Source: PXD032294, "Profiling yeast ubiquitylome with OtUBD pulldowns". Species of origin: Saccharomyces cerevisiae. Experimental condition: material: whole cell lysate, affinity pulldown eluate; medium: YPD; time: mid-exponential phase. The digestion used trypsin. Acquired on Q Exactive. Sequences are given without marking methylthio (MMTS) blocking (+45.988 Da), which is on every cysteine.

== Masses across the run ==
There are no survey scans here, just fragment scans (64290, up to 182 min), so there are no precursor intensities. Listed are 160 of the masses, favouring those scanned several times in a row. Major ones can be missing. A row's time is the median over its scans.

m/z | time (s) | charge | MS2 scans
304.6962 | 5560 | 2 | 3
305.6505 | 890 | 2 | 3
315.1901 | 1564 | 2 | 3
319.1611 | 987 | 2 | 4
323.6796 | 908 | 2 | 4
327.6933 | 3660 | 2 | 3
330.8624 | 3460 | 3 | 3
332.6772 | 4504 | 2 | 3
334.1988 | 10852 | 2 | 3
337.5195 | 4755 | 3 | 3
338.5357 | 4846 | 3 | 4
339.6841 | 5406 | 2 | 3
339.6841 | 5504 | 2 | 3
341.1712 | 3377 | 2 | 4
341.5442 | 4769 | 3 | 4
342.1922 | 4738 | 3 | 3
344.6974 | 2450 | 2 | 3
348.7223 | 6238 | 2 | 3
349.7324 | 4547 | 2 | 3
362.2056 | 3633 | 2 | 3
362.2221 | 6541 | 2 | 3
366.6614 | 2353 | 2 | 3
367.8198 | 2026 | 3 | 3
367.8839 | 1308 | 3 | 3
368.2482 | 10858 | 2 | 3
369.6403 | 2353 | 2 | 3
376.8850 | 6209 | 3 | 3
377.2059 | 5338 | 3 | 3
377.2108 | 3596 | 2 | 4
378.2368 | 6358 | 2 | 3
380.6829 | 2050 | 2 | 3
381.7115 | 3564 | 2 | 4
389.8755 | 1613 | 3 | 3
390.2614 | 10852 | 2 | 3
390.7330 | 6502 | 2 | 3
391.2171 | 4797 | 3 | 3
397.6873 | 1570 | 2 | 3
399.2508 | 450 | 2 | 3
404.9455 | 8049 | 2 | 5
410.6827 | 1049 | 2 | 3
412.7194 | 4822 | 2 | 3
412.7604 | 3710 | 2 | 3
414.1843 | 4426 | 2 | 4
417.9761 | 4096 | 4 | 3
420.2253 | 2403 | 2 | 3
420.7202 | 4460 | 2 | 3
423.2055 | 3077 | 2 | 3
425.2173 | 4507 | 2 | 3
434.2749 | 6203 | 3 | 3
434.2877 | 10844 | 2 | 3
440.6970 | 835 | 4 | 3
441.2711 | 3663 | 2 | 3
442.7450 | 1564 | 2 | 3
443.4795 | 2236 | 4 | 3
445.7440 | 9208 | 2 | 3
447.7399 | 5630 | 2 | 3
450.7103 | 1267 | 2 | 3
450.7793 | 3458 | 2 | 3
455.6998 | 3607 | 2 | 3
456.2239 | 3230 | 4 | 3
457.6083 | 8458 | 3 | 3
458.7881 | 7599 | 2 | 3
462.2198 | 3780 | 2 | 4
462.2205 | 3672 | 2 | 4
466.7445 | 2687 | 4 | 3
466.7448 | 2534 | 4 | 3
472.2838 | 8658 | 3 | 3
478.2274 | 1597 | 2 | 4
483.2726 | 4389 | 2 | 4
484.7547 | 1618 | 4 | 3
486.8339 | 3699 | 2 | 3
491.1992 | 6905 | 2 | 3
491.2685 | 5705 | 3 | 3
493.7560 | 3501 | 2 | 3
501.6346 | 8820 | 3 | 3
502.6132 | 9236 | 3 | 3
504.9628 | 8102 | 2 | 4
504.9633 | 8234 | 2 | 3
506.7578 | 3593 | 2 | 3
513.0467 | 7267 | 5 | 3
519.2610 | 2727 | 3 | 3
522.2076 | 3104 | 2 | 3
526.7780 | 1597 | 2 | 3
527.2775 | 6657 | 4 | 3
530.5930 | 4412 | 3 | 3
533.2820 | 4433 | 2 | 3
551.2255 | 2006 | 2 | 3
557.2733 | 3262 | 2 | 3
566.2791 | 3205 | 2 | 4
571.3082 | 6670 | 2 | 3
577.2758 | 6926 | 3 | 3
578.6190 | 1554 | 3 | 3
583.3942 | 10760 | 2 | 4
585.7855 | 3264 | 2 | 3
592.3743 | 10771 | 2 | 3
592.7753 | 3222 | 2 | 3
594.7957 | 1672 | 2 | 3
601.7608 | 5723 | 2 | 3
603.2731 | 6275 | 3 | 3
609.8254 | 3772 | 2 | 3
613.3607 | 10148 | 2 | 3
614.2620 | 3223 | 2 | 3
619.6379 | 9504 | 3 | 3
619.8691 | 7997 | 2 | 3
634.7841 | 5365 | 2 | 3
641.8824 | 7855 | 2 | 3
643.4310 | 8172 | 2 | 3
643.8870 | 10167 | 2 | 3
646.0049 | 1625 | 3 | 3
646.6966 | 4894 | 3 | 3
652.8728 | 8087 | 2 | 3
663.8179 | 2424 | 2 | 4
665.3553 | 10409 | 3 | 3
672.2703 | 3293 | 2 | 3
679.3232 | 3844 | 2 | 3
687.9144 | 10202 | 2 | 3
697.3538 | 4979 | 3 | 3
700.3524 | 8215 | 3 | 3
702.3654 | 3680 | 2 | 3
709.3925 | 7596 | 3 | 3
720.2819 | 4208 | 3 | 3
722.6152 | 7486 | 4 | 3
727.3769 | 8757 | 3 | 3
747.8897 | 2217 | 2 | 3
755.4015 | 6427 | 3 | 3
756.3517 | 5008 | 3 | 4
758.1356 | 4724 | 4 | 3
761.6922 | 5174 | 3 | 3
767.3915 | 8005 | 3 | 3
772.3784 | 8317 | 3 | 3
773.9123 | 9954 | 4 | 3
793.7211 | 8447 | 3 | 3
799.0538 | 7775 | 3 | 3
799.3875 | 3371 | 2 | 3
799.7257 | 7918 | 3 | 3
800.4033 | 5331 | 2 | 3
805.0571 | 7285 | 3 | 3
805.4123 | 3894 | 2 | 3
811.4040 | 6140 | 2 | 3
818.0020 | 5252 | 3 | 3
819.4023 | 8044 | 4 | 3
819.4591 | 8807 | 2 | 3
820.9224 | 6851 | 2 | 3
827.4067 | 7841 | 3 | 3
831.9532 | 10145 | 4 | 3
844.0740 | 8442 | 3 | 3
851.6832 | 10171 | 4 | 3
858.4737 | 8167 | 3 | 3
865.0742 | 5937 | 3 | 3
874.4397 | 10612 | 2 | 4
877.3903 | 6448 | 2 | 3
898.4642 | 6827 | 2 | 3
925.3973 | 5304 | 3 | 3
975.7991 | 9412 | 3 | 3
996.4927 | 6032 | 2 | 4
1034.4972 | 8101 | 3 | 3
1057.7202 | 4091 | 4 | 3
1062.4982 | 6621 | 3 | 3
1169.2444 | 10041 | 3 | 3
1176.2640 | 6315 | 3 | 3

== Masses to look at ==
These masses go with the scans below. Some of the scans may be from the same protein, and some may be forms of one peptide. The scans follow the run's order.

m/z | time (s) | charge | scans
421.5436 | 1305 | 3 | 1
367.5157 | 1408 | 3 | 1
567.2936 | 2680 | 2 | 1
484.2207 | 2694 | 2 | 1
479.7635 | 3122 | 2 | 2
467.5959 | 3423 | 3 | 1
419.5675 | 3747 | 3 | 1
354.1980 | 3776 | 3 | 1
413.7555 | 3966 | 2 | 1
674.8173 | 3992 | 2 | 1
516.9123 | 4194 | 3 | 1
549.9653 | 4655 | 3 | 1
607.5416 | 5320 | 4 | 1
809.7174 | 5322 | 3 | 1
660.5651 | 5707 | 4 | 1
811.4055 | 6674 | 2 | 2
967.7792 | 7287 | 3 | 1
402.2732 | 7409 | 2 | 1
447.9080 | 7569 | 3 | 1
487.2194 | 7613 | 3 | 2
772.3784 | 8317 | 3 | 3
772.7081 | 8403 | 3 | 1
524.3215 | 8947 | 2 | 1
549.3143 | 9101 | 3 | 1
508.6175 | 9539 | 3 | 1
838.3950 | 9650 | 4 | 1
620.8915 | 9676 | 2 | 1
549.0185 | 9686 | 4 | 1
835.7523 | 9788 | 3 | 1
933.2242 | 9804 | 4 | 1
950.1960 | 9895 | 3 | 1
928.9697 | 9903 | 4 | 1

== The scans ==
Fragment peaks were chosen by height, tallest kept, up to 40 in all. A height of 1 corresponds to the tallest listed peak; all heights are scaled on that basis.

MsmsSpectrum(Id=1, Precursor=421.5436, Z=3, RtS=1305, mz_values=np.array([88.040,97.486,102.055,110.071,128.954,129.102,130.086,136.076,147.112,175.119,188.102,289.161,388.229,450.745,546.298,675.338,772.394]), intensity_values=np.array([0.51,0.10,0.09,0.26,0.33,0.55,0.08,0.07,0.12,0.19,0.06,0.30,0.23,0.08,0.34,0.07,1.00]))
Fragment ions:
175.119 → y1
289.161 → y2
388.229 → y3
546.298 → y5
675.338 → y6
772.394 → y7
450.745 → y8^2+
188.102 → a2
102.055 → immonium E
Possible sequences:
- NTM(ox)KPEGTVNR	secure
From: Putative flavin carrier protein 3 (FLC3, P53121)

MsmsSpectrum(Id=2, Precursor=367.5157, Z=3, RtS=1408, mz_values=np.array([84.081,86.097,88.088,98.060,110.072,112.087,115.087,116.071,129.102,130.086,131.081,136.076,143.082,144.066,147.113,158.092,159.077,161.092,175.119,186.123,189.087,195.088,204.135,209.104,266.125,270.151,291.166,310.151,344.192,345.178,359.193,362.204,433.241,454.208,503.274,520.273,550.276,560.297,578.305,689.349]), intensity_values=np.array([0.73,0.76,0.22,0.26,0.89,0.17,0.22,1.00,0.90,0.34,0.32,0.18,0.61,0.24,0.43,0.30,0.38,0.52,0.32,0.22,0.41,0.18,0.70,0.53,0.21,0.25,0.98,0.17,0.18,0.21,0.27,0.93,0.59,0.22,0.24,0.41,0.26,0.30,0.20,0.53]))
Fragment ions:
147.113 → y1
131.081 → y2^2+
560.297 → y5
454.208 → b4
129.102 → y1-H2O
130.086 → y1-NH3
84.081 → immonium K-NH3
86.097 → immonium L/I
Possible sequences:
- NNPQSAIDNK	probable
From: Pre-mRNA-splicing factor CEF1 (CEF1, Q03654)

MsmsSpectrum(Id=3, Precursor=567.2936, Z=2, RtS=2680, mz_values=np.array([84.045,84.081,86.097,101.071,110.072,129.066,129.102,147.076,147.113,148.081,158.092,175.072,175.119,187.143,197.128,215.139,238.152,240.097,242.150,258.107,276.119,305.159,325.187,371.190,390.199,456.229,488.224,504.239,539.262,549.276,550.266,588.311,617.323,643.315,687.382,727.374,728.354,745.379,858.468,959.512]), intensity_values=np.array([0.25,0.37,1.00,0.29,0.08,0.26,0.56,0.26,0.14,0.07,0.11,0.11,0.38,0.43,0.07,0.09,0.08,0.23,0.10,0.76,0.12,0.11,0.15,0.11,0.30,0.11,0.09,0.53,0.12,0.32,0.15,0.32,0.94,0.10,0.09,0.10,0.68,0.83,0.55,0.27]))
Fragment ions:
147.113 → y1
390.199 → y4
504.239 → y5
617.323 → y6
745.379 → y7
858.468 → y8
959.512 → y9
175.072 → b2
276.119 → b3
129.102 → y1-H2O
728.354 → y7-NH3
258.107 → b3-H2O
371.190 → b4-H2O
147.076 → a2
187.143 → int(TL-CO)
197.128 → int(TL-H2O)
215.139 → int(TL)
242.150 → int(LQ)
84.045 → immonium E-H2O
84.081 → immonium K-NH3
86.097 → immonium L/I
101.071 → immonium Q
Possible sequences:
- SSTLQINGGEK	secure
From: Ceramide-binding protein SVF1 (SVF1, Q05515)

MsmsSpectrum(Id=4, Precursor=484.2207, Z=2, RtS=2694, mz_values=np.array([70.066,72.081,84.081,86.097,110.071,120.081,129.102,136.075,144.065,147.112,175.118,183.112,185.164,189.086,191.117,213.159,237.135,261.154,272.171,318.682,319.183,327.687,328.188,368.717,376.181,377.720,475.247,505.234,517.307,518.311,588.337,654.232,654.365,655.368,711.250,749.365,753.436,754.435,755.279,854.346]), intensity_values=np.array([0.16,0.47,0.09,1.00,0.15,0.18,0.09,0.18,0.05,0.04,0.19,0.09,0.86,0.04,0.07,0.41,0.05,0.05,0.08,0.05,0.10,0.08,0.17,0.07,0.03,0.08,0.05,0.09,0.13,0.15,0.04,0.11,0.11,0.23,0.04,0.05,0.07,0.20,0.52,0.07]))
Fragment ions:
175.118 → y1
505.234 → y4
654.232 → y5
755.279 → y6
854.346 → y7
213.159 → b2
185.164 → a2
72.081 → immonium V
86.097 → immonium L/I
Possible sequences:
- IVTCSQDR	secure
From: Actin-related protein 2/3 complex subunit 1 (ARC40, P38328)

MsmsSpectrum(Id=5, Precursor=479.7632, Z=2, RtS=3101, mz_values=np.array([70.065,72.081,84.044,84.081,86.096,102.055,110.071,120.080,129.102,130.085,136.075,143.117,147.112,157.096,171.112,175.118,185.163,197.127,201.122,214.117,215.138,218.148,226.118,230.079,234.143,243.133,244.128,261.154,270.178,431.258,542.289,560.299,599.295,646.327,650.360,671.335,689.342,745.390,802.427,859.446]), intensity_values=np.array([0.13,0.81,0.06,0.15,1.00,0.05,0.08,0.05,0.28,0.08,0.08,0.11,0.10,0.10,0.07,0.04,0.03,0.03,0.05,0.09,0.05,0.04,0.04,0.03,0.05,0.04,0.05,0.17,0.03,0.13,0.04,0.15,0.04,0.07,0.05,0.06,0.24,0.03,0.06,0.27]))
Fragment ions:
147.112 → y1
261.154 → y2
431.258 → y4
560.299 → y5
689.342 → y6
802.427 → y7
859.446 → y8
157.096 → b2
270.178 → b3
130.085 → y1-NH3
244.128 → y2-NH3
542.289 → y5-H2O
671.335 → y6-H2O
129.102 → a2
143.117 → int(GI-CO)
171.112 → int(GI)
215.138 → int(IE-CO)
243.133 → int(IE)
72.081 → immonium V
84.044 → immonium E-H2O
84.081 → immonium K-NH3
86.096 → immonium L/I
102.055 → immonium E
Possible sequences:
- VGIEEGINK	secure
From: Sterol-4-alpha-carboxylate 3-dehydrogenase ERG26, decarboxylating (ERG26, P53199)

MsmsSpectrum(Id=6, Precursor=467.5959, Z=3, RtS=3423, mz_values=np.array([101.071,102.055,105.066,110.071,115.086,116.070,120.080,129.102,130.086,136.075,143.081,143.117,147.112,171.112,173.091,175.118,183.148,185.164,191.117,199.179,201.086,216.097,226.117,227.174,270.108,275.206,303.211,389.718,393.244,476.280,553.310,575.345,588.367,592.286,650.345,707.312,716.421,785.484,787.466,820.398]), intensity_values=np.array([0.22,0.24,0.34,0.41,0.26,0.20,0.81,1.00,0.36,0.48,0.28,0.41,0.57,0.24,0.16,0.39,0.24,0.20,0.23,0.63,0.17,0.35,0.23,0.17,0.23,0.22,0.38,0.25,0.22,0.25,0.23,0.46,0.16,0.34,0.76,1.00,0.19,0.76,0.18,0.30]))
Fragment ions:
147.112 → y1
275.206 → y2
476.280 → y4
575.345 → y5
785.484 → y7
393.244 → y7^2+
216.097 → b2
129.102 → y1-H2O
130.086 → y1-NH3
270.108 → b3-NH3
101.071 → immonium Q
102.055 → immonium E
Possible sequences:
- SQAESLPIVSNKK	secure
From: DNA-directed RNA polymerase I subunit RPA43 (RPA43, P46669)

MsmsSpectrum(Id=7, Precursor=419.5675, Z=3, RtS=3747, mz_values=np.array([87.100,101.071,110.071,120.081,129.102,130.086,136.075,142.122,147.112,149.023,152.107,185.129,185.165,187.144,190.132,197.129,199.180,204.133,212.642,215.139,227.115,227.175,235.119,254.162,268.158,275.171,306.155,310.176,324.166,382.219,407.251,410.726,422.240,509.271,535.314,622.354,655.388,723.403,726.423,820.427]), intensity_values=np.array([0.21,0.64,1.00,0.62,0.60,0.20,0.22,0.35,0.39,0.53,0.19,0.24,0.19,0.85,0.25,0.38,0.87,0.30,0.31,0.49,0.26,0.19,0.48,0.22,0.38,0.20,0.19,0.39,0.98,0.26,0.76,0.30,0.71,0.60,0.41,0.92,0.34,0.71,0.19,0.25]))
Fragment ions:
227.115 → y2
324.166 → y3
407.251 → b3
204.133 → b3^2+
535.314 → b4
268.158 → b4^2+
382.219 → b6^2+
820.427 → b7
410.726 → b7^2+
306.155 → y3-H2O
101.071 → immonium Q
110.071 → immonium H
Possible sequences:
- RLHQLDGIPHA	secure
From: Uncharacterized protein YBR126W-A (YBR126W-A, Q8TGU7)

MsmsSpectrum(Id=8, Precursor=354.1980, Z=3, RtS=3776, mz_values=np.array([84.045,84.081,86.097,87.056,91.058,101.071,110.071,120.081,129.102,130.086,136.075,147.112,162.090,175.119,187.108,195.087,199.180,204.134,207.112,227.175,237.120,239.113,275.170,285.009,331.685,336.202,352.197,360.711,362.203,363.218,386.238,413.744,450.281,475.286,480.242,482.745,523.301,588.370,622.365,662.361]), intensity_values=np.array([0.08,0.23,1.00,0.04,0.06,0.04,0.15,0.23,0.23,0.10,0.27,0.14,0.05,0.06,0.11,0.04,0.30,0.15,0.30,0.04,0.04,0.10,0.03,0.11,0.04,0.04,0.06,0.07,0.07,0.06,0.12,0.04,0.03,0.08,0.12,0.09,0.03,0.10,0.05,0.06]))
Fragment ions:
147.112 → y1
275.170 → y2
362.203 → y3
475.286 → y4
588.370 → y5
363.218 → y6^2+
413.744 → y7^2+
129.102 → y1-H2O
130.086 → y1-NH3
207.112 → a2
199.180 → int(IL-CO)
227.175 → int(IL)
239.113 → int(TH)
352.197 → int(THI)
84.045 → immonium Q-NH3
84.081 → immonium K-NH3
86.097 → immonium L/I
101.071 → immonium Q
110.071 → immonium H
120.081 → immonium F
Possible sequences:
- SFTHILSQK	secure
From: NAD(+) kinase (UTR1, P21373)

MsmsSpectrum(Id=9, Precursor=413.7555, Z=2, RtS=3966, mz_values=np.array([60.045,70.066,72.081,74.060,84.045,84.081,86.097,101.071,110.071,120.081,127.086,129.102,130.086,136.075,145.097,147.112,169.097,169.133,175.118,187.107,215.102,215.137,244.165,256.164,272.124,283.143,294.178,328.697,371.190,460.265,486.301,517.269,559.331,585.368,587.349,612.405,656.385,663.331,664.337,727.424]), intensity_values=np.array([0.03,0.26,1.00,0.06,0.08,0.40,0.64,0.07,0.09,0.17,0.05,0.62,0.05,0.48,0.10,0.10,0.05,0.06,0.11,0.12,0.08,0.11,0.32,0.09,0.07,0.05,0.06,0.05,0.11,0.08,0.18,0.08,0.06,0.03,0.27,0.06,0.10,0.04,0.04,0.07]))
Fragment ions:
147.112 → y1
244.165 → y2
612.405 → y6
727.424 → y7
215.102 → b2
272.124 → b3
371.190 → b4
129.102 → y1-H2O
130.086 → y1-NH3
187.107 → a2
256.164 → int(GVV)
70.066 → immonium P
72.081 → immonium V
84.081 → immonium K-NH3
86.097 → immonium L/I
Possible sequences:
- VDGVVIPK	secure
From: Oxysterol-binding protein homolog 6 (OSH6, Q02201)

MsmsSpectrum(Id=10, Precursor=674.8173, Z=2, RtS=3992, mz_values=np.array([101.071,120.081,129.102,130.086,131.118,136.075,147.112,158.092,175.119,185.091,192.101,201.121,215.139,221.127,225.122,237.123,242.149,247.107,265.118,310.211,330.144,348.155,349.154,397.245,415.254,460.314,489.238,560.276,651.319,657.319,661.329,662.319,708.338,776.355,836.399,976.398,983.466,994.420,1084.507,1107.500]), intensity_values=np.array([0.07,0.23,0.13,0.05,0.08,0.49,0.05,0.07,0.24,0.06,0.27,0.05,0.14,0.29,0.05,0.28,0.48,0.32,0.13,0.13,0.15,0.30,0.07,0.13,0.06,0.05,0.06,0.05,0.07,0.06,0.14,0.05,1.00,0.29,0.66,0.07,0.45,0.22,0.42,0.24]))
Fragment ions:
175.119 → y1
651.319 → y5
708.338 → y6
836.399 → y7
983.466 → y8
1084.507 → y9
265.118 → b2
158.092 → y1-NH3
247.107 → b2-H2O
348.155 → b3-H2O
237.123 → a2
101.071 → immonium Q
120.081 → immonium F
136.075 → immonium Y
Possible sequences:
- YTTFQGSQNFR	secure
From: rRNA processing protein RCL1 (RCL1, Q08096)

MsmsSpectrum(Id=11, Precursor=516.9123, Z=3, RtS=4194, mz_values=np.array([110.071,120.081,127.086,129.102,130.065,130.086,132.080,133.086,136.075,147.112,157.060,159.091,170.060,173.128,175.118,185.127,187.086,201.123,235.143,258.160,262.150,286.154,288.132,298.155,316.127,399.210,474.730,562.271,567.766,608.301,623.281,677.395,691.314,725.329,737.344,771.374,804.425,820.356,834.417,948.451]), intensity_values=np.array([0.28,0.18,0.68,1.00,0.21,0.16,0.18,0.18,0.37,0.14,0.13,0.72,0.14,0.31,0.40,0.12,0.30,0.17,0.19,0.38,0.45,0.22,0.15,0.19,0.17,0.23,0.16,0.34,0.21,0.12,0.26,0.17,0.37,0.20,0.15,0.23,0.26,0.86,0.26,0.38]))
Fragment ions:
175.118 → y1
262.150 → y2
399.210 → y3
562.271 → y4
691.314 → y5
820.356 → y6
948.451 → y7
474.730 → y7^2+
567.766 → y8^2+
725.329 → y10^2+
286.154 → b2
623.281 → y9-H2O^2+
258.160 → a2
288.132 → int(WE-CO)
316.127 → int(WE)
110.071 → immonium H
136.075 → immonium Y
159.091 → immonium W
Possible sequences:
- VWEWKEEYHSR	secure
From: Valine--tRNA ligase, mitochondrial (VAS1, P07806)

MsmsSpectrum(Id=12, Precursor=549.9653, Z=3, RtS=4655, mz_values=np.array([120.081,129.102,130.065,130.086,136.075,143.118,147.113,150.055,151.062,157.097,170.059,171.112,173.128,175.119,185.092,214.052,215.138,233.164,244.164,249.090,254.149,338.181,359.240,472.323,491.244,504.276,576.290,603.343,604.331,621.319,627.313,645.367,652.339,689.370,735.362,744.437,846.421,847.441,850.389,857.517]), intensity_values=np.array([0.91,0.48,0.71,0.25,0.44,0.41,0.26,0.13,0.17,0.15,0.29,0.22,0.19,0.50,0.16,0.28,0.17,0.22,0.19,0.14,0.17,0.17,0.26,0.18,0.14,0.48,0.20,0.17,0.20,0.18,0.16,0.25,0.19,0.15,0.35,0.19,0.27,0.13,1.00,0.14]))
Fragment ions:
175.119 → y1
504.276 → y4
603.343 → y5
846.421 → y7
576.290 → b5
689.370 → b6
173.128 → a2
Possible sequences:
- LSTHHILNEVTIDR	probable
From: NAD(+) kinase (UTR1, P21373)

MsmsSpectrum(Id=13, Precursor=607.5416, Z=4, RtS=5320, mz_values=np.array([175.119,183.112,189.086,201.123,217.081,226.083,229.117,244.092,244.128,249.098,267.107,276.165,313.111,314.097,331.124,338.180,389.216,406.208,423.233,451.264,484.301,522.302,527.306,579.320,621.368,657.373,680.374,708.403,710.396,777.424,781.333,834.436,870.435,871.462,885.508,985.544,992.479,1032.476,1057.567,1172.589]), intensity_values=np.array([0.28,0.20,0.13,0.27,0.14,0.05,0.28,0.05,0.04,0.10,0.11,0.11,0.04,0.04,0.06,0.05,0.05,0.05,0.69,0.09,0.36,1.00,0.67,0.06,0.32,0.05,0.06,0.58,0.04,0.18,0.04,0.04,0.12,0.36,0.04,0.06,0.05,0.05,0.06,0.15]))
Fragment ions:
175.119 → y1
276.165 → y2
423.233 → y3
522.302 → y4
621.368 → y5
708.403 → y6
871.462 → y7
1057.567 → y9
1172.589 → y10
870.435 → y16^2+
229.117 → b2
406.208 → y3-NH3
201.123 → a2
189.086 → int(SE-CO)
217.081 → int(SE)
226.083 → int(EN-H2O)
244.092 → int(EN)
244.128 → int(KD)
313.111 → int(SEN-H2O)
331.124 → int(SEN)
Possible sequences:
- LDSENESGTGHKDSVYSVVFTR	secure
From: General transcriptional corepressor TUP1 (TUP1, P16649)

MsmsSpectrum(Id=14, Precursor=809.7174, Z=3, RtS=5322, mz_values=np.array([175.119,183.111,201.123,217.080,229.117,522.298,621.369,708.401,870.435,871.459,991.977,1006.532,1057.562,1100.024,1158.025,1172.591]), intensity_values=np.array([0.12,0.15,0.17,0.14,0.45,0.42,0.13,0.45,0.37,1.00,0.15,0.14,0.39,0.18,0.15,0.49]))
The same neutral mass as scan 13, at another charge and at about the same time. The peaks in common include that scan's y1, y4, y5, y6, y7, y9, y10 and y16^2+.
Fragment ions:
175.119 → y1
522.298 → y4
621.369 → y5
708.401 → y6
871.459 → y7
1057.562 → y9
1172.591 → y10
870.435 → y16^2+
991.977 → y18^2+
229.117 → b2
201.123 → a2
217.080 → int(SE)
Possible sequences:
- LDSENESGTGHKDSVYSVVFTR	probable
From: General transcriptional corepressor TUP1 (TUP1, P16649)

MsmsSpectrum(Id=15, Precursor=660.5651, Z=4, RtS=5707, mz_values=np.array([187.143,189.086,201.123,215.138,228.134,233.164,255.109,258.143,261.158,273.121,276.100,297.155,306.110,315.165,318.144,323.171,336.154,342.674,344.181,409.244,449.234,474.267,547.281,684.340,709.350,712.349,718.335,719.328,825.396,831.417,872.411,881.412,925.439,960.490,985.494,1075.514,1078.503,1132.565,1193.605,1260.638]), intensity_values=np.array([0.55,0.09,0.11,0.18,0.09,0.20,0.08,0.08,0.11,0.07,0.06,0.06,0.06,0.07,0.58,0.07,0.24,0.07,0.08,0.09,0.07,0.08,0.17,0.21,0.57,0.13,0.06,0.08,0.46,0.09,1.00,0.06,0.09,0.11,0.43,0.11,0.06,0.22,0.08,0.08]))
Fragment ions:
547.281 → y5
684.340 → y6
342.674 → y6^2+
960.490 → y8
1075.514 → y9
1260.638 → y11
712.349 → y12^2+
825.396 → y14^2+
925.439 → y16^2+
228.134 → b3
315.165 → b4
273.121 → y2-NH3
881.412 → y15-NH3^2+
297.155 → b4-H2O
258.143 → int(GIS)
276.100 → int(GM(ox)A)
306.110 → int(TGM(ox))
Possible sequences:
- GGISAVTGM(ox)AEPEYGKDYIHSVADR	probable
From: Ceramide-binding protein SVF1 (SVF1, Q05515)

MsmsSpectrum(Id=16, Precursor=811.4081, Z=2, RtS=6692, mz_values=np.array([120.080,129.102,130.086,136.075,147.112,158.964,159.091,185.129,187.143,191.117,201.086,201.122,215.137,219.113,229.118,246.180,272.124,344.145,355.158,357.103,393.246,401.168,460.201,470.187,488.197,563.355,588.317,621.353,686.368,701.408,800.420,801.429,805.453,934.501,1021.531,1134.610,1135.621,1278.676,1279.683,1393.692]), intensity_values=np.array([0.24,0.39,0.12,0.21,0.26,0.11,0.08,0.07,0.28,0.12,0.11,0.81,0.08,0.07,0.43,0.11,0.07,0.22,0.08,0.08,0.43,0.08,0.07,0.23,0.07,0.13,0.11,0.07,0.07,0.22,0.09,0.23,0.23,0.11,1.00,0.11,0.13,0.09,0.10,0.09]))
Fragment ions:
147.112 → y1
246.180 → y2
393.246 → y3
563.355 → y5
805.453 → y7
934.501 → y8
1021.531 → y9
1134.610 → y10
1278.676 → y12
1393.692 → y13
229.118 → b2
344.145 → b3
401.168 → b4
488.197 → b5
129.102 → y1-H2O
130.086 → y1-NH3
470.187 → b5-H2O
201.122 → a2
460.201 → a5
120.080 → immonium F
1135.621 → y10 isotope
1279.683 → y12 isotope
Possible sequences:
- DLDGSISENQGLFVK	secure
From: Phosphoglucomutase 1 (PGM1, P33401)

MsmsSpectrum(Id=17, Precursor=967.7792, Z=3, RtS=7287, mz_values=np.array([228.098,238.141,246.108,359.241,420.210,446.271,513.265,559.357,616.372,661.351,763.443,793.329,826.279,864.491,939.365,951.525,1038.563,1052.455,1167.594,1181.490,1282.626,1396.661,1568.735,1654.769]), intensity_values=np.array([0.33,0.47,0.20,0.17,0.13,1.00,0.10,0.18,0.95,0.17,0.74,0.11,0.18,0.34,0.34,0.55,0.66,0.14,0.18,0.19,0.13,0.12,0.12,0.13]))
Fragment ions:
359.241 → y3
446.271 → y4
559.357 → y5
616.372 → y6
763.443 → y7
864.491 → y8
951.525 → y9
1038.563 → y10
1167.594 → y11
1282.626 → y12
1396.661 → y13
1654.769 → y16
246.108 → b3
228.098 → b3-H2O
513.265 → b6-H2O
Possible sequences:
- SSALTASGNTDELSGNNDESSTFGISALR	probable
From: Actin-related protein 2/3 complex subunit 1 (ARC40, P38328)

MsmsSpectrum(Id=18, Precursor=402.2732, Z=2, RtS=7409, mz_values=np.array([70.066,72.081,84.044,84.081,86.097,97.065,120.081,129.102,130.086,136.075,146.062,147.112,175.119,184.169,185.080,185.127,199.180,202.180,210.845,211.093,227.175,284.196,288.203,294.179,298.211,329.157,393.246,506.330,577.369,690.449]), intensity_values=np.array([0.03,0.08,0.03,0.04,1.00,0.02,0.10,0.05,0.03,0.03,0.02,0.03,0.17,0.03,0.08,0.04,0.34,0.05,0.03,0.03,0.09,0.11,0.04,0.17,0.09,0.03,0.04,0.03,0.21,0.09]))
Fragment ions:
147.112 → y1
294.179 → y2
393.246 → y3
506.330 → y4
577.369 → y5
690.449 → y6
227.175 → b2
298.211 → b3
129.102 → y1-H2O
130.086 → y1-NH3
199.180 → a2
185.127 → int(LA)
284.196 → int(ALV)
72.081 → immonium V
84.081 → immonium K-NH3
86.097 → immonium L/I
120.081 → immonium F
Possible sequences:
- LLALVFK	probable
- IIAIVFK	outside chance
From: Cell morphogenesis protein PAG1 (TAO3, P40468) (or a close relative)

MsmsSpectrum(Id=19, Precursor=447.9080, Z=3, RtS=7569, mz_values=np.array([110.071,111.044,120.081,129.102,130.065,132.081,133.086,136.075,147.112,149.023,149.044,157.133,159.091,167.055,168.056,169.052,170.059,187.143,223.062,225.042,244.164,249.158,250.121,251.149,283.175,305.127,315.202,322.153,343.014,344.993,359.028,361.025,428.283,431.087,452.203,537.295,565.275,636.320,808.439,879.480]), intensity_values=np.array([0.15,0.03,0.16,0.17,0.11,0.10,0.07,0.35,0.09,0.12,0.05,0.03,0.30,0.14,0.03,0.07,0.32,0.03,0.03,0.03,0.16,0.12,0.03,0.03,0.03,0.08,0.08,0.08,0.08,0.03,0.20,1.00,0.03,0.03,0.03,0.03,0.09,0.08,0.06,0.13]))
Fragment ions:
147.112 → y1
244.164 → y2
315.202 → y3
428.283 → y4
283.175 → y5^2+
808.439 → y7
879.480 → y8
129.102 → y1-H2O
322.153 → a2
452.203 → int(AGWH)
110.071 → immonium H
136.075 → immonium Y
159.091 → immonium W
Possible sequences:
- WYLAGWHIAPK	secure
From: Oxysterol-binding protein homolog 6 (OSH6, Q02201)

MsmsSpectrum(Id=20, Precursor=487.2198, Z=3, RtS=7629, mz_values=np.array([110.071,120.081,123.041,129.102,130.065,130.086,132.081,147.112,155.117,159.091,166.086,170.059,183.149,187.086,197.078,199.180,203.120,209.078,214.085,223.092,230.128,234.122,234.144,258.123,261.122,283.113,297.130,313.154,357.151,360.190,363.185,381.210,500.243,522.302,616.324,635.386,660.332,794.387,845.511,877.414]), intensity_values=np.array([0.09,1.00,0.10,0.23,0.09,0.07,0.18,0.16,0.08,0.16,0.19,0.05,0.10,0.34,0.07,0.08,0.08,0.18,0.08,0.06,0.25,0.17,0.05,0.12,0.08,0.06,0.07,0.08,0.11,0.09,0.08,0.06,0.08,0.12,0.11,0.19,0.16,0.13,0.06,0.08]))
Fragment ions:
147.112 → y1
363.185 → y3
500.243 → y4
794.387 → y6
258.123 → b2
129.102 → y1-H2O
130.086 → y1-NH3
877.414 → y7-CH4SO
230.128 → a2
110.071 → immonium H
120.081 → immonium F
159.091 → immonium W
Possible sequences:
- AWNFM(ox)FFHSEK	secure
From: Ceramide-binding protein SVF1 (SVF1, Q05515)

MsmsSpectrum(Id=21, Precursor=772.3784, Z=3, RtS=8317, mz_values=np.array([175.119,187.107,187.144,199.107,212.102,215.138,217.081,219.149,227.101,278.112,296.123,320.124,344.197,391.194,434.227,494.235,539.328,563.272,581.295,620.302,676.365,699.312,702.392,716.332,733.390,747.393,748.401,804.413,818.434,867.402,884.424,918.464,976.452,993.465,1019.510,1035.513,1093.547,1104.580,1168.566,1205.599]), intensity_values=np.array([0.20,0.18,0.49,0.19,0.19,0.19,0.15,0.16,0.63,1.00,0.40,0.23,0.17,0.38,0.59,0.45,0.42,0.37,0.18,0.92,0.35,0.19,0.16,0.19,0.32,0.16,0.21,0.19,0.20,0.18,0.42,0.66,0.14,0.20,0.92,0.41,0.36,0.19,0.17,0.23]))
Fragment ions:
434.227 → y4
620.302 → y5
733.390 → y6
804.413 → y7
918.464 → y8
1019.510 → y9
1205.599 → y11
278.112 → b2
391.194 → b3
716.332 → b7
884.424 → b9
699.312 → b7-NH3
867.402 → b9-NH3
187.107 → int(SV)
199.107 → int(PE-CO)
212.102 → int(PN)
217.081 → int(ES)
227.101 → int(PE)
494.235 → int(PNGGPA)
Possible sequences:
- YNLPNGGPAPESVTNAIWEASK	secure
From: Phosphoglucomutase 1 (PGM1, P33401)

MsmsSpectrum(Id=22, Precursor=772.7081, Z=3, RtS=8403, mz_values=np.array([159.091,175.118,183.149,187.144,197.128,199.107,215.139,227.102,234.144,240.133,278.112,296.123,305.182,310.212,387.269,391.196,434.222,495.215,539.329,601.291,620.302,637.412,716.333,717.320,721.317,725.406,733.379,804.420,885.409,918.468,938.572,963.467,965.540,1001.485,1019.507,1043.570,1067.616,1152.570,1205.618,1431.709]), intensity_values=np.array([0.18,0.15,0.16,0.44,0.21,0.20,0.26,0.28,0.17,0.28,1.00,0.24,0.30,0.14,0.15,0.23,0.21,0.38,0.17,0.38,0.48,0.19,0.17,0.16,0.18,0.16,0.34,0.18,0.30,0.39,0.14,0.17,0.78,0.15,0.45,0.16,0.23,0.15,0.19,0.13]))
Compared with scan 21, the neutral mass is about 0.99 Da heavier. Recurring here: scan 21's b3, y4, y5, y6, y7, y8, y9 and y11. Moved by the same mass: that scan's b7 to 717.320, b9 to 885.409.
Fragment ions:
234.144 → y2
305.182 → y3
434.222 → y4
620.302 → y5
733.379 → y6
804.420 → y7
918.468 → y8
1019.507 → y9
1205.618 → y11
1431.709 → y13
963.467 → y19^2+
278.112 → b2
391.196 → b3
717.320 → b7
885.409 → b9
199.107 → int(PE-CO)
227.102 → int(PE)
495.215 → int(PN(deam)GGPA)
159.091 → immonium W
Possible sequences:
- YNLPN(deam)GGPAPESVTNAIWEASK	probable
From: Phosphoglucomutase 1 (PGM1, P33401)

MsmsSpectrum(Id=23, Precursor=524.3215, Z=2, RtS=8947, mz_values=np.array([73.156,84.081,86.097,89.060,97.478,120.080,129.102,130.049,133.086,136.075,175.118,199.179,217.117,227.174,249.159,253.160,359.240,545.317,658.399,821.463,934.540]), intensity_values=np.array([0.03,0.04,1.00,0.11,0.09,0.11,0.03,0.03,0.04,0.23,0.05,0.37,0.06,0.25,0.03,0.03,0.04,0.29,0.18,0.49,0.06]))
Fragment ions:
175.118 → y1
359.240 → y3
545.317 → y4
658.399 → y5
821.463 → y6
934.540 → y7
227.174 → b2
199.179 → a2
86.097 → immonium L/I
136.075 → immonium Y
Possible sequences:
- ILYLWAIR	secure
From: GTPase-activating protein GYP1 (GYP1, Q08484)

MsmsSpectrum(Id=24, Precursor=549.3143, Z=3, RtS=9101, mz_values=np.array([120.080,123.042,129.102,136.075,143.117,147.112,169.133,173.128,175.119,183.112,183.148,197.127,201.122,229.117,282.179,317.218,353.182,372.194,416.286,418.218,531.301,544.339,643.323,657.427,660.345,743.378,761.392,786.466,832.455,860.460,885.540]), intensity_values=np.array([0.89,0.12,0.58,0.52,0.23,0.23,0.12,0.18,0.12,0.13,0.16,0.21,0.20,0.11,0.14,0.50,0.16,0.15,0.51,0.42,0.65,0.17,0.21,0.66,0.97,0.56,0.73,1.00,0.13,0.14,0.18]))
Fragment ions:
147.112 → y1
317.218 → y3
416.286 → y4
544.339 → y5
657.427 → y6
786.466 → y7
885.540 → y8
418.218 → b3
531.301 → b4
660.345 → b5
761.392 → b6
860.460 → b7
129.102 → y1-H2O
643.323 → b5-NH3
743.378 → b6-H2O
372.194 → b6-H2O^2+
173.128 → int(TV-CO)
183.112 → int(TV-H2O)
201.122 → int(TV)
229.117 → int(VE)
120.080 → immonium F
Possible sequences:
- RNFLETVELQVGLK	secure
From: Large ribosomal subunit protein uL1A (RPL1A, P0CX43)

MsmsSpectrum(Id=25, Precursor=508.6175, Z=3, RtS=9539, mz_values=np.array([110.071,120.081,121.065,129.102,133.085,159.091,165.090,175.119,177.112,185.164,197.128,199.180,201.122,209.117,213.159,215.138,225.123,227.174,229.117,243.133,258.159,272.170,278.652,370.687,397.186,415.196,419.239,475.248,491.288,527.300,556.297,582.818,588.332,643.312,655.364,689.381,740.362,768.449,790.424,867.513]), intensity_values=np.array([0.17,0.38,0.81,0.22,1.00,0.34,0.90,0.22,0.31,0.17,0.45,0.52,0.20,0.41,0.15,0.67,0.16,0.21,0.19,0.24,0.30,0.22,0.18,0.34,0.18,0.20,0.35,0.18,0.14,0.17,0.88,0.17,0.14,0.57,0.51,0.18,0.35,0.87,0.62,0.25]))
Fragment ions:
175.119 → y1
272.170 → y2
419.239 → y3
556.297 → y4
278.652 → y4^2+
655.364 → y5
768.449 → y6
867.513 → y7
527.300 → y8^2+
243.133 → b2
582.818 → y9-H2O^2+
689.381 → y11-NH3^2+
225.123 → b2-H2O
215.138 → a2
185.164 → int(LV-CO)
201.122 → int(VE-CO)
213.159 → int(LV)
229.117 → int(VE)
397.186 → int(VEW-H2O)
415.196 → int(VEW)
110.071 → immonium H
120.081 → immonium F
159.091 → immonium W
Possible sequences:
- ELVEWVLVHFPR	secure
From: NAD(+) kinase (UTR1, P21373)

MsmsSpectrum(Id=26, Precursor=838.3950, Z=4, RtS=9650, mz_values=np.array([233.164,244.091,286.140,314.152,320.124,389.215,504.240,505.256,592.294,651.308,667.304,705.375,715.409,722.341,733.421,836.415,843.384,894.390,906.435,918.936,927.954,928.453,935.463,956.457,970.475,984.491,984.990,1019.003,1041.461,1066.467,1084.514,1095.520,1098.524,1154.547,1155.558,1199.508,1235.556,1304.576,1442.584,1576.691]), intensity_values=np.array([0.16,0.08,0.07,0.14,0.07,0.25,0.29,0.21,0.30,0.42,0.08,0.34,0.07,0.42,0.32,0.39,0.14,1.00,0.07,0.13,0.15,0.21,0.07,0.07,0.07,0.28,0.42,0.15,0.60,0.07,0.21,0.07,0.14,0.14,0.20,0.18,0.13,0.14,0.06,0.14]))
Fragment ions:
389.215 → y3
504.240 → y4
651.308 → y5
722.341 → y6
894.390 → y8
1041.461 → y9
1154.547 → y10
244.091 → int(GDA)
320.124 → int(FGD)
1155.558 → y10 isotope
Possible sequences:
- RFSGSLKLPNCPRPN(deam)MSICIFGDAFDVDR with an M+2 precursor	outside chance
- RFSGSLKLPNCPRPNMSICIFGDAFDVDR with an M+3 precursor	outside chance
- RFSGSLKLPN(deam)CPRPNMSICIFGDAFDVDR with an M+2 precursor	outside chance
From: Large ribosomal subunit protein uL1A (RPL1A, P0CX43)

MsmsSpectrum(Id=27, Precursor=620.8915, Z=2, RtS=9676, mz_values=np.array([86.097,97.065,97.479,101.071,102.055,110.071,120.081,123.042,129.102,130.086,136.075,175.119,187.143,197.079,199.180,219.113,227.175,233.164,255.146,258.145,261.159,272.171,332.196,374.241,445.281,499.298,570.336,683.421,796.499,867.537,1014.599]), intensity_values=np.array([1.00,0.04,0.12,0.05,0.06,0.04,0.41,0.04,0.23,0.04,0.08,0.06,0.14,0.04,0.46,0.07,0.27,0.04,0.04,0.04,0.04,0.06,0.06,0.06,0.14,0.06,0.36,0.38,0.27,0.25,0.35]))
Fragment ions:
175.119 → y1
272.171 → y2
499.298 → y4
570.336 → y5
683.421 → y6
796.499 → y7
867.537 → y8
1014.599 → y9
227.175 → b2
374.241 → b3
445.281 → b4
255.146 → y2-NH3
199.180 → a2
219.113 → int(FA)
233.164 → int(LF-CO)
261.159 → int(LF)
332.196 → int(LFA)
86.097 → immonium L/I
120.081 → immonium F
Possible sequences:
- LLFALIANLPR	secure
From: Cell morphogenesis protein PAG1 (TAO3, P40468)

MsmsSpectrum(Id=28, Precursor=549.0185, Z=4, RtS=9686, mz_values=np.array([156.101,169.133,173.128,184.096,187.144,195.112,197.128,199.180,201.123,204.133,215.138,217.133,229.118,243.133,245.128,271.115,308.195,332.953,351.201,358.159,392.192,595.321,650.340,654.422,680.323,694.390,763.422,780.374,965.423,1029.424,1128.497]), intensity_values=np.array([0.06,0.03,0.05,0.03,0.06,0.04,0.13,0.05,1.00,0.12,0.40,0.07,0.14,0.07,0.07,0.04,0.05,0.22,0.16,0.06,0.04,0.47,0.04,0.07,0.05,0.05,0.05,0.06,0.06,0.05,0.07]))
Fragment ions:
204.133 → y2
351.201 → y3
595.321 → y5
694.390 → y6
680.323 → y11^2+
780.374 → y13^2+
229.118 → b2
358.159 → b3
201.123 → a2
169.133 → int(VP-CO)
197.128 → int(VP)
215.138 → int(IE-CO)
217.133 → int(PF-CO)
243.133 → int(IE)
245.128 → int(PF)
392.192 → int(PFF)
Possible sequences:
- DIEIYSLCEHHLVPFFGK	probable
From: GTP cyclohydrolase 1 (FOL2, P51601)

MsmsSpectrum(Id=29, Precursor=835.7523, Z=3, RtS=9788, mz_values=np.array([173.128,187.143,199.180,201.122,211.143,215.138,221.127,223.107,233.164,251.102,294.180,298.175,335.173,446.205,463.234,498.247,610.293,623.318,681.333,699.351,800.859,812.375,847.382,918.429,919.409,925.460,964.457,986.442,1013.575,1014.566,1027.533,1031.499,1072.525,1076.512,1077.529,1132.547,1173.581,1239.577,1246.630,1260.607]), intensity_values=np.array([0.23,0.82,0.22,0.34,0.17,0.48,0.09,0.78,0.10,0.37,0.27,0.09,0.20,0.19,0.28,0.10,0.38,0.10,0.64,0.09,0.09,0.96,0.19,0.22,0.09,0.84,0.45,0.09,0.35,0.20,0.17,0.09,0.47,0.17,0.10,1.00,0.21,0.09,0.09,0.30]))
Fragment ions:
335.173 → y3
463.234 → y4
610.293 → y5
681.333 → y6
812.375 → y7
925.460 → y8
1072.525 → y9
1173.581 → y10
1260.607 → y11
215.138 → b2
964.457 → b8
1132.547 → b10
623.318 → b11^2+
446.205 → y4-NH3
298.175 → b3-H2O
1077.529 → b19-NH3^2+
187.143 → a2
173.128 → int(IS-CO)
201.122 → int(IS)
Possible sequences:
- TITFKEEDPAISTFIMAFQGMK	secure
From: Ceramide-binding protein SVF1 (SVF1, Q05515)

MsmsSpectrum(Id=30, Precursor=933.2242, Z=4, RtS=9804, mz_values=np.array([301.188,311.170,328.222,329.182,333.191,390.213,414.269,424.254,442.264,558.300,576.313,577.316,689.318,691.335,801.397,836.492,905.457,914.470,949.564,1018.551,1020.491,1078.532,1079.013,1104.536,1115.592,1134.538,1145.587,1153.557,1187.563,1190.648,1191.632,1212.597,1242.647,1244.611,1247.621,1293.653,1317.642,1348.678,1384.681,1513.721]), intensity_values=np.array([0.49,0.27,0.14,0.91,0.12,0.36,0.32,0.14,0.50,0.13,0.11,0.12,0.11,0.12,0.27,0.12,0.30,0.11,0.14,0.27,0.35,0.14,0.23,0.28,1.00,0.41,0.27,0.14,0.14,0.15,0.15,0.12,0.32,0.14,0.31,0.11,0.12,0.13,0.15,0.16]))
Fragment ions:
333.191 → y2
390.213 → y3
576.313 → y5
691.335 → y6
1020.491 → y9
1134.538 → y10
1247.621 → y11
1384.681 → y12
1513.721 → y13
1078.532 → y19^2+
1187.563 → y21^2+
1293.653 → y23^2+
329.182 → b4
442.264 → b5
1242.647 → b12
558.300 → y5-H2O
311.170 → b4-H2O
424.254 → b5-H2O
301.188 → a4
414.269 → a5
328.222 → int(IIT)
577.316 → y5 isotope
Possible sequences:
- ISAGIITDDKEVLAM(ox)TTNNLVEHLNSEIDSVGWK with an M+1 precursor	probable
From: Ceramide-binding protein SVF1 (SVF1, Q05515)

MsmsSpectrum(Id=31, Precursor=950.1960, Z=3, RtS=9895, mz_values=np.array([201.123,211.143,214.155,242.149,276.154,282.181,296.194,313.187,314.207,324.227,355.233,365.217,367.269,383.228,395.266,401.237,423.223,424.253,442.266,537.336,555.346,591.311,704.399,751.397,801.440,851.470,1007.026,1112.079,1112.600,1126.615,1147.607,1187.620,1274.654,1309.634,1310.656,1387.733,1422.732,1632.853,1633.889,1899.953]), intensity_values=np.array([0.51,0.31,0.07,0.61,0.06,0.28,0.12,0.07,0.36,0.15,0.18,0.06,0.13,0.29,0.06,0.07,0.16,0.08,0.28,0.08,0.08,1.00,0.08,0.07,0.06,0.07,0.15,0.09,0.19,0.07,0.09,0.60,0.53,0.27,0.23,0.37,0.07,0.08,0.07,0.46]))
Fragment ions:
276.154 → y2
423.223 → y3
591.311 → y5
704.399 → y6
851.470 → y7
1126.615 → y9
1899.953 → y16
1007.026 → y17^2+
1112.079 → y19^2+
1147.607 → y20^2+
201.123 → b2
314.207 → b3
442.266 → b4
555.346 → b5
296.194 → b3-H2O
424.253 → b4-H2O
537.336 → b5-H2O
211.143 → int(PI)
214.155 → int(LQ-CO)
242.149 → int(LQ)
282.181 → int(IAP)
313.187 → int(QIA)
324.227 → int(PIL)
355.233 → int(ILQ)
395.266 → int(IAPI)
Possible sequences:
- SILQIAPILPGQQFTDKFFIPAFEK	secure
From: Oxysterol-binding protein homolog 6 (OSH6, Q02201)

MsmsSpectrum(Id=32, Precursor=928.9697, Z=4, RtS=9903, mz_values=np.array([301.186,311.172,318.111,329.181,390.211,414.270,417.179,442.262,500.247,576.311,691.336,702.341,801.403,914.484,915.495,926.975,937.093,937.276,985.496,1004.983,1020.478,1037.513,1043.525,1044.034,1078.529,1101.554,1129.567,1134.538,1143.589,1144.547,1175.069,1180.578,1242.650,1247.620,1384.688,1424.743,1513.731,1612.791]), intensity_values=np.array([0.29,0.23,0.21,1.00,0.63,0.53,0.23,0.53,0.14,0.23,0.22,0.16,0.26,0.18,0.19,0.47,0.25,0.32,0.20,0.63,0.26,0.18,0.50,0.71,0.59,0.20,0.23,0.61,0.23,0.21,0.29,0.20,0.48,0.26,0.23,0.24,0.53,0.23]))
Fragment ions:
390.211 → y3
576.311 → y5
691.336 → y6
1134.538 → y10
1247.620 → y11
1384.688 → y12
1513.731 → y13
1612.791 → y14
1078.529 → y19^2+
329.181 → b4
442.262 → b5
1143.589 → b11
1242.650 → b12
311.172 → b4-H2O
985.496 → b19-H2O^2+
301.186 → a4
414.270 → a5
Possible sequences:
- ISAGIITDDKEVLAMTTNNLVEHLNSEIDSVGWK	probable
From: Ceramide-binding protein SVF1 (SVF1, Q05515)

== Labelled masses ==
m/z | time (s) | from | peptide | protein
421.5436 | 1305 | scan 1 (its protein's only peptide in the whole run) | NTM(ox)KPEGTVNR | FLC3 (rests on one peptide)
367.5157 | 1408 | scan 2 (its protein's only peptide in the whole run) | NNPQSAIDNK | CEF1 (rests on one peptide)
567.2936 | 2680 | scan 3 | SSTLQINGGEK | SVF1
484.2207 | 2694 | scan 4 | IVTCSQDR | ARC40
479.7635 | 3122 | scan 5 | VGIEEGINK | ERG26
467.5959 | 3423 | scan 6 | SQAESLPIVSNKK | RPA43
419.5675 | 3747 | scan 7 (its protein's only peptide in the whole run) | RLHQLDGIPHA | YBR126W-A (rests on one peptide)
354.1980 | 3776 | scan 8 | SFTHILSQK | UTR1
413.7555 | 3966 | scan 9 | VDGVVIPK | OSH6
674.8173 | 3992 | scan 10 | YTTFQGSQNFR | RCL1
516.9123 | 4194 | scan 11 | VWEWKEEYHSR | VAS1
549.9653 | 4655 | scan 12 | LSTHHILNEVTIDR | UTR1
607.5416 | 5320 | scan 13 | LDSENESGTGHKDSVYSVVFTR | TUP1
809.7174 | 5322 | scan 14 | LDSENESGTGHKDSVYSVVFTR | TUP1
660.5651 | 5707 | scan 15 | GGISAVTGM(ox)AEPEYGKDYIHSVADR | SVF1
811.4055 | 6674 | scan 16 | DLDGSISENQGLFVK | PGM1
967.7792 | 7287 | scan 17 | SSALTASGNTDELSGNNDESSTFGISALR | ARC40
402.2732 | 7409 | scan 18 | LLALVFK | TAO3 (or a close relative)
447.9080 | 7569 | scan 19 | WYLAGWHIAPK | OSH6
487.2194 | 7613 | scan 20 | AWNFM(ox)FFHSEK | SVF1
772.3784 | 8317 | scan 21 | YNLPNGGPAPESVTNAIWEASK | PGM1
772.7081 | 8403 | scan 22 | YNLPN(deam)GGPAPESVTNAIWEASK | PGM1
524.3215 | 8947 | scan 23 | ILYLWAIR | GYP1
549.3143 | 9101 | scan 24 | RNFLETVELQVGLK | RPL1A
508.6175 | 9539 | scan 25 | ELVEWVLVHFPR | UTR1
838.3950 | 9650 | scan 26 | RFSGSLKLPNCPRPN(deam)MSICIFGDAFDVDR with an M+2 precursor (uncertain) | RPL1A
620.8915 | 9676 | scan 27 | LLFALIANLPR | TAO3
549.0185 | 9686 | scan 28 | DIEIYSLCEHHLVPFFGK | FOL2
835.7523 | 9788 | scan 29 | TITFKEEDPAISTFIMAFQGMK | SVF1
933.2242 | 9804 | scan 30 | ISAGIITDDKEVLAM(ox)TTNNLVEHLNSEIDSVGWK with an M+1 precursor | SVF1
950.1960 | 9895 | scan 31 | SILQIAPILPGQQFTDKFFIPAFEK | OSH6
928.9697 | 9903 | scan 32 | ISAGIITDDKEVLAMTTNNLVEHLNSEIDSVGWK | SVF1

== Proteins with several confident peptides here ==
- Scans 3, 15, 20, 29, 30 and 32: 5 peptides of Ceramide-binding protein SVF1 (SVF1, Q05515). These scans cover residues 7-31, 250-271, 278-288, 307-340 and 445-455 of its 481 residues.
- Scans 4 and 17: 2 peptides of Actin-related protein 2/3 complex subunit 1 (ARC40, P38328). These scans cover residues 77-84 and 302-330 of its 384 residues.
- Scans 8, 12 and 25: 3 peptides of NAD(+) kinase (UTR1, P21373). These scans cover residues 147-158, 295-308 and 451-459 of its 530 residues.
- Scans 9, 19 and 31: 3 peptides of Oxysterol-binding protein homolog 6 (OSH6, Q02201). These scans cover residues 112-122, 175-182 and 406-430 of its 448 residues.
- Scans 16, 21 and 22: 2 peptides of Phosphoglucomutase 1 (PGM1, P33401). These scans cover residues 134-155 and 487-501 of its 570 residues.
- Scans 18 and 27: 2 peptides of Cell morphogenesis protein PAG1 (TAO3, P40468). These scans cover residues 1058-1064 and 2001-2011 of its 2376 residues. 1 of the peptides could also come from a close relative.
- Scans 24 and 26: 2 peptides of Large ribosomal subunit protein uL1A (RPL1A, P0CX43). These scans cover residues 26-39 and 48-76 of its 217 residues.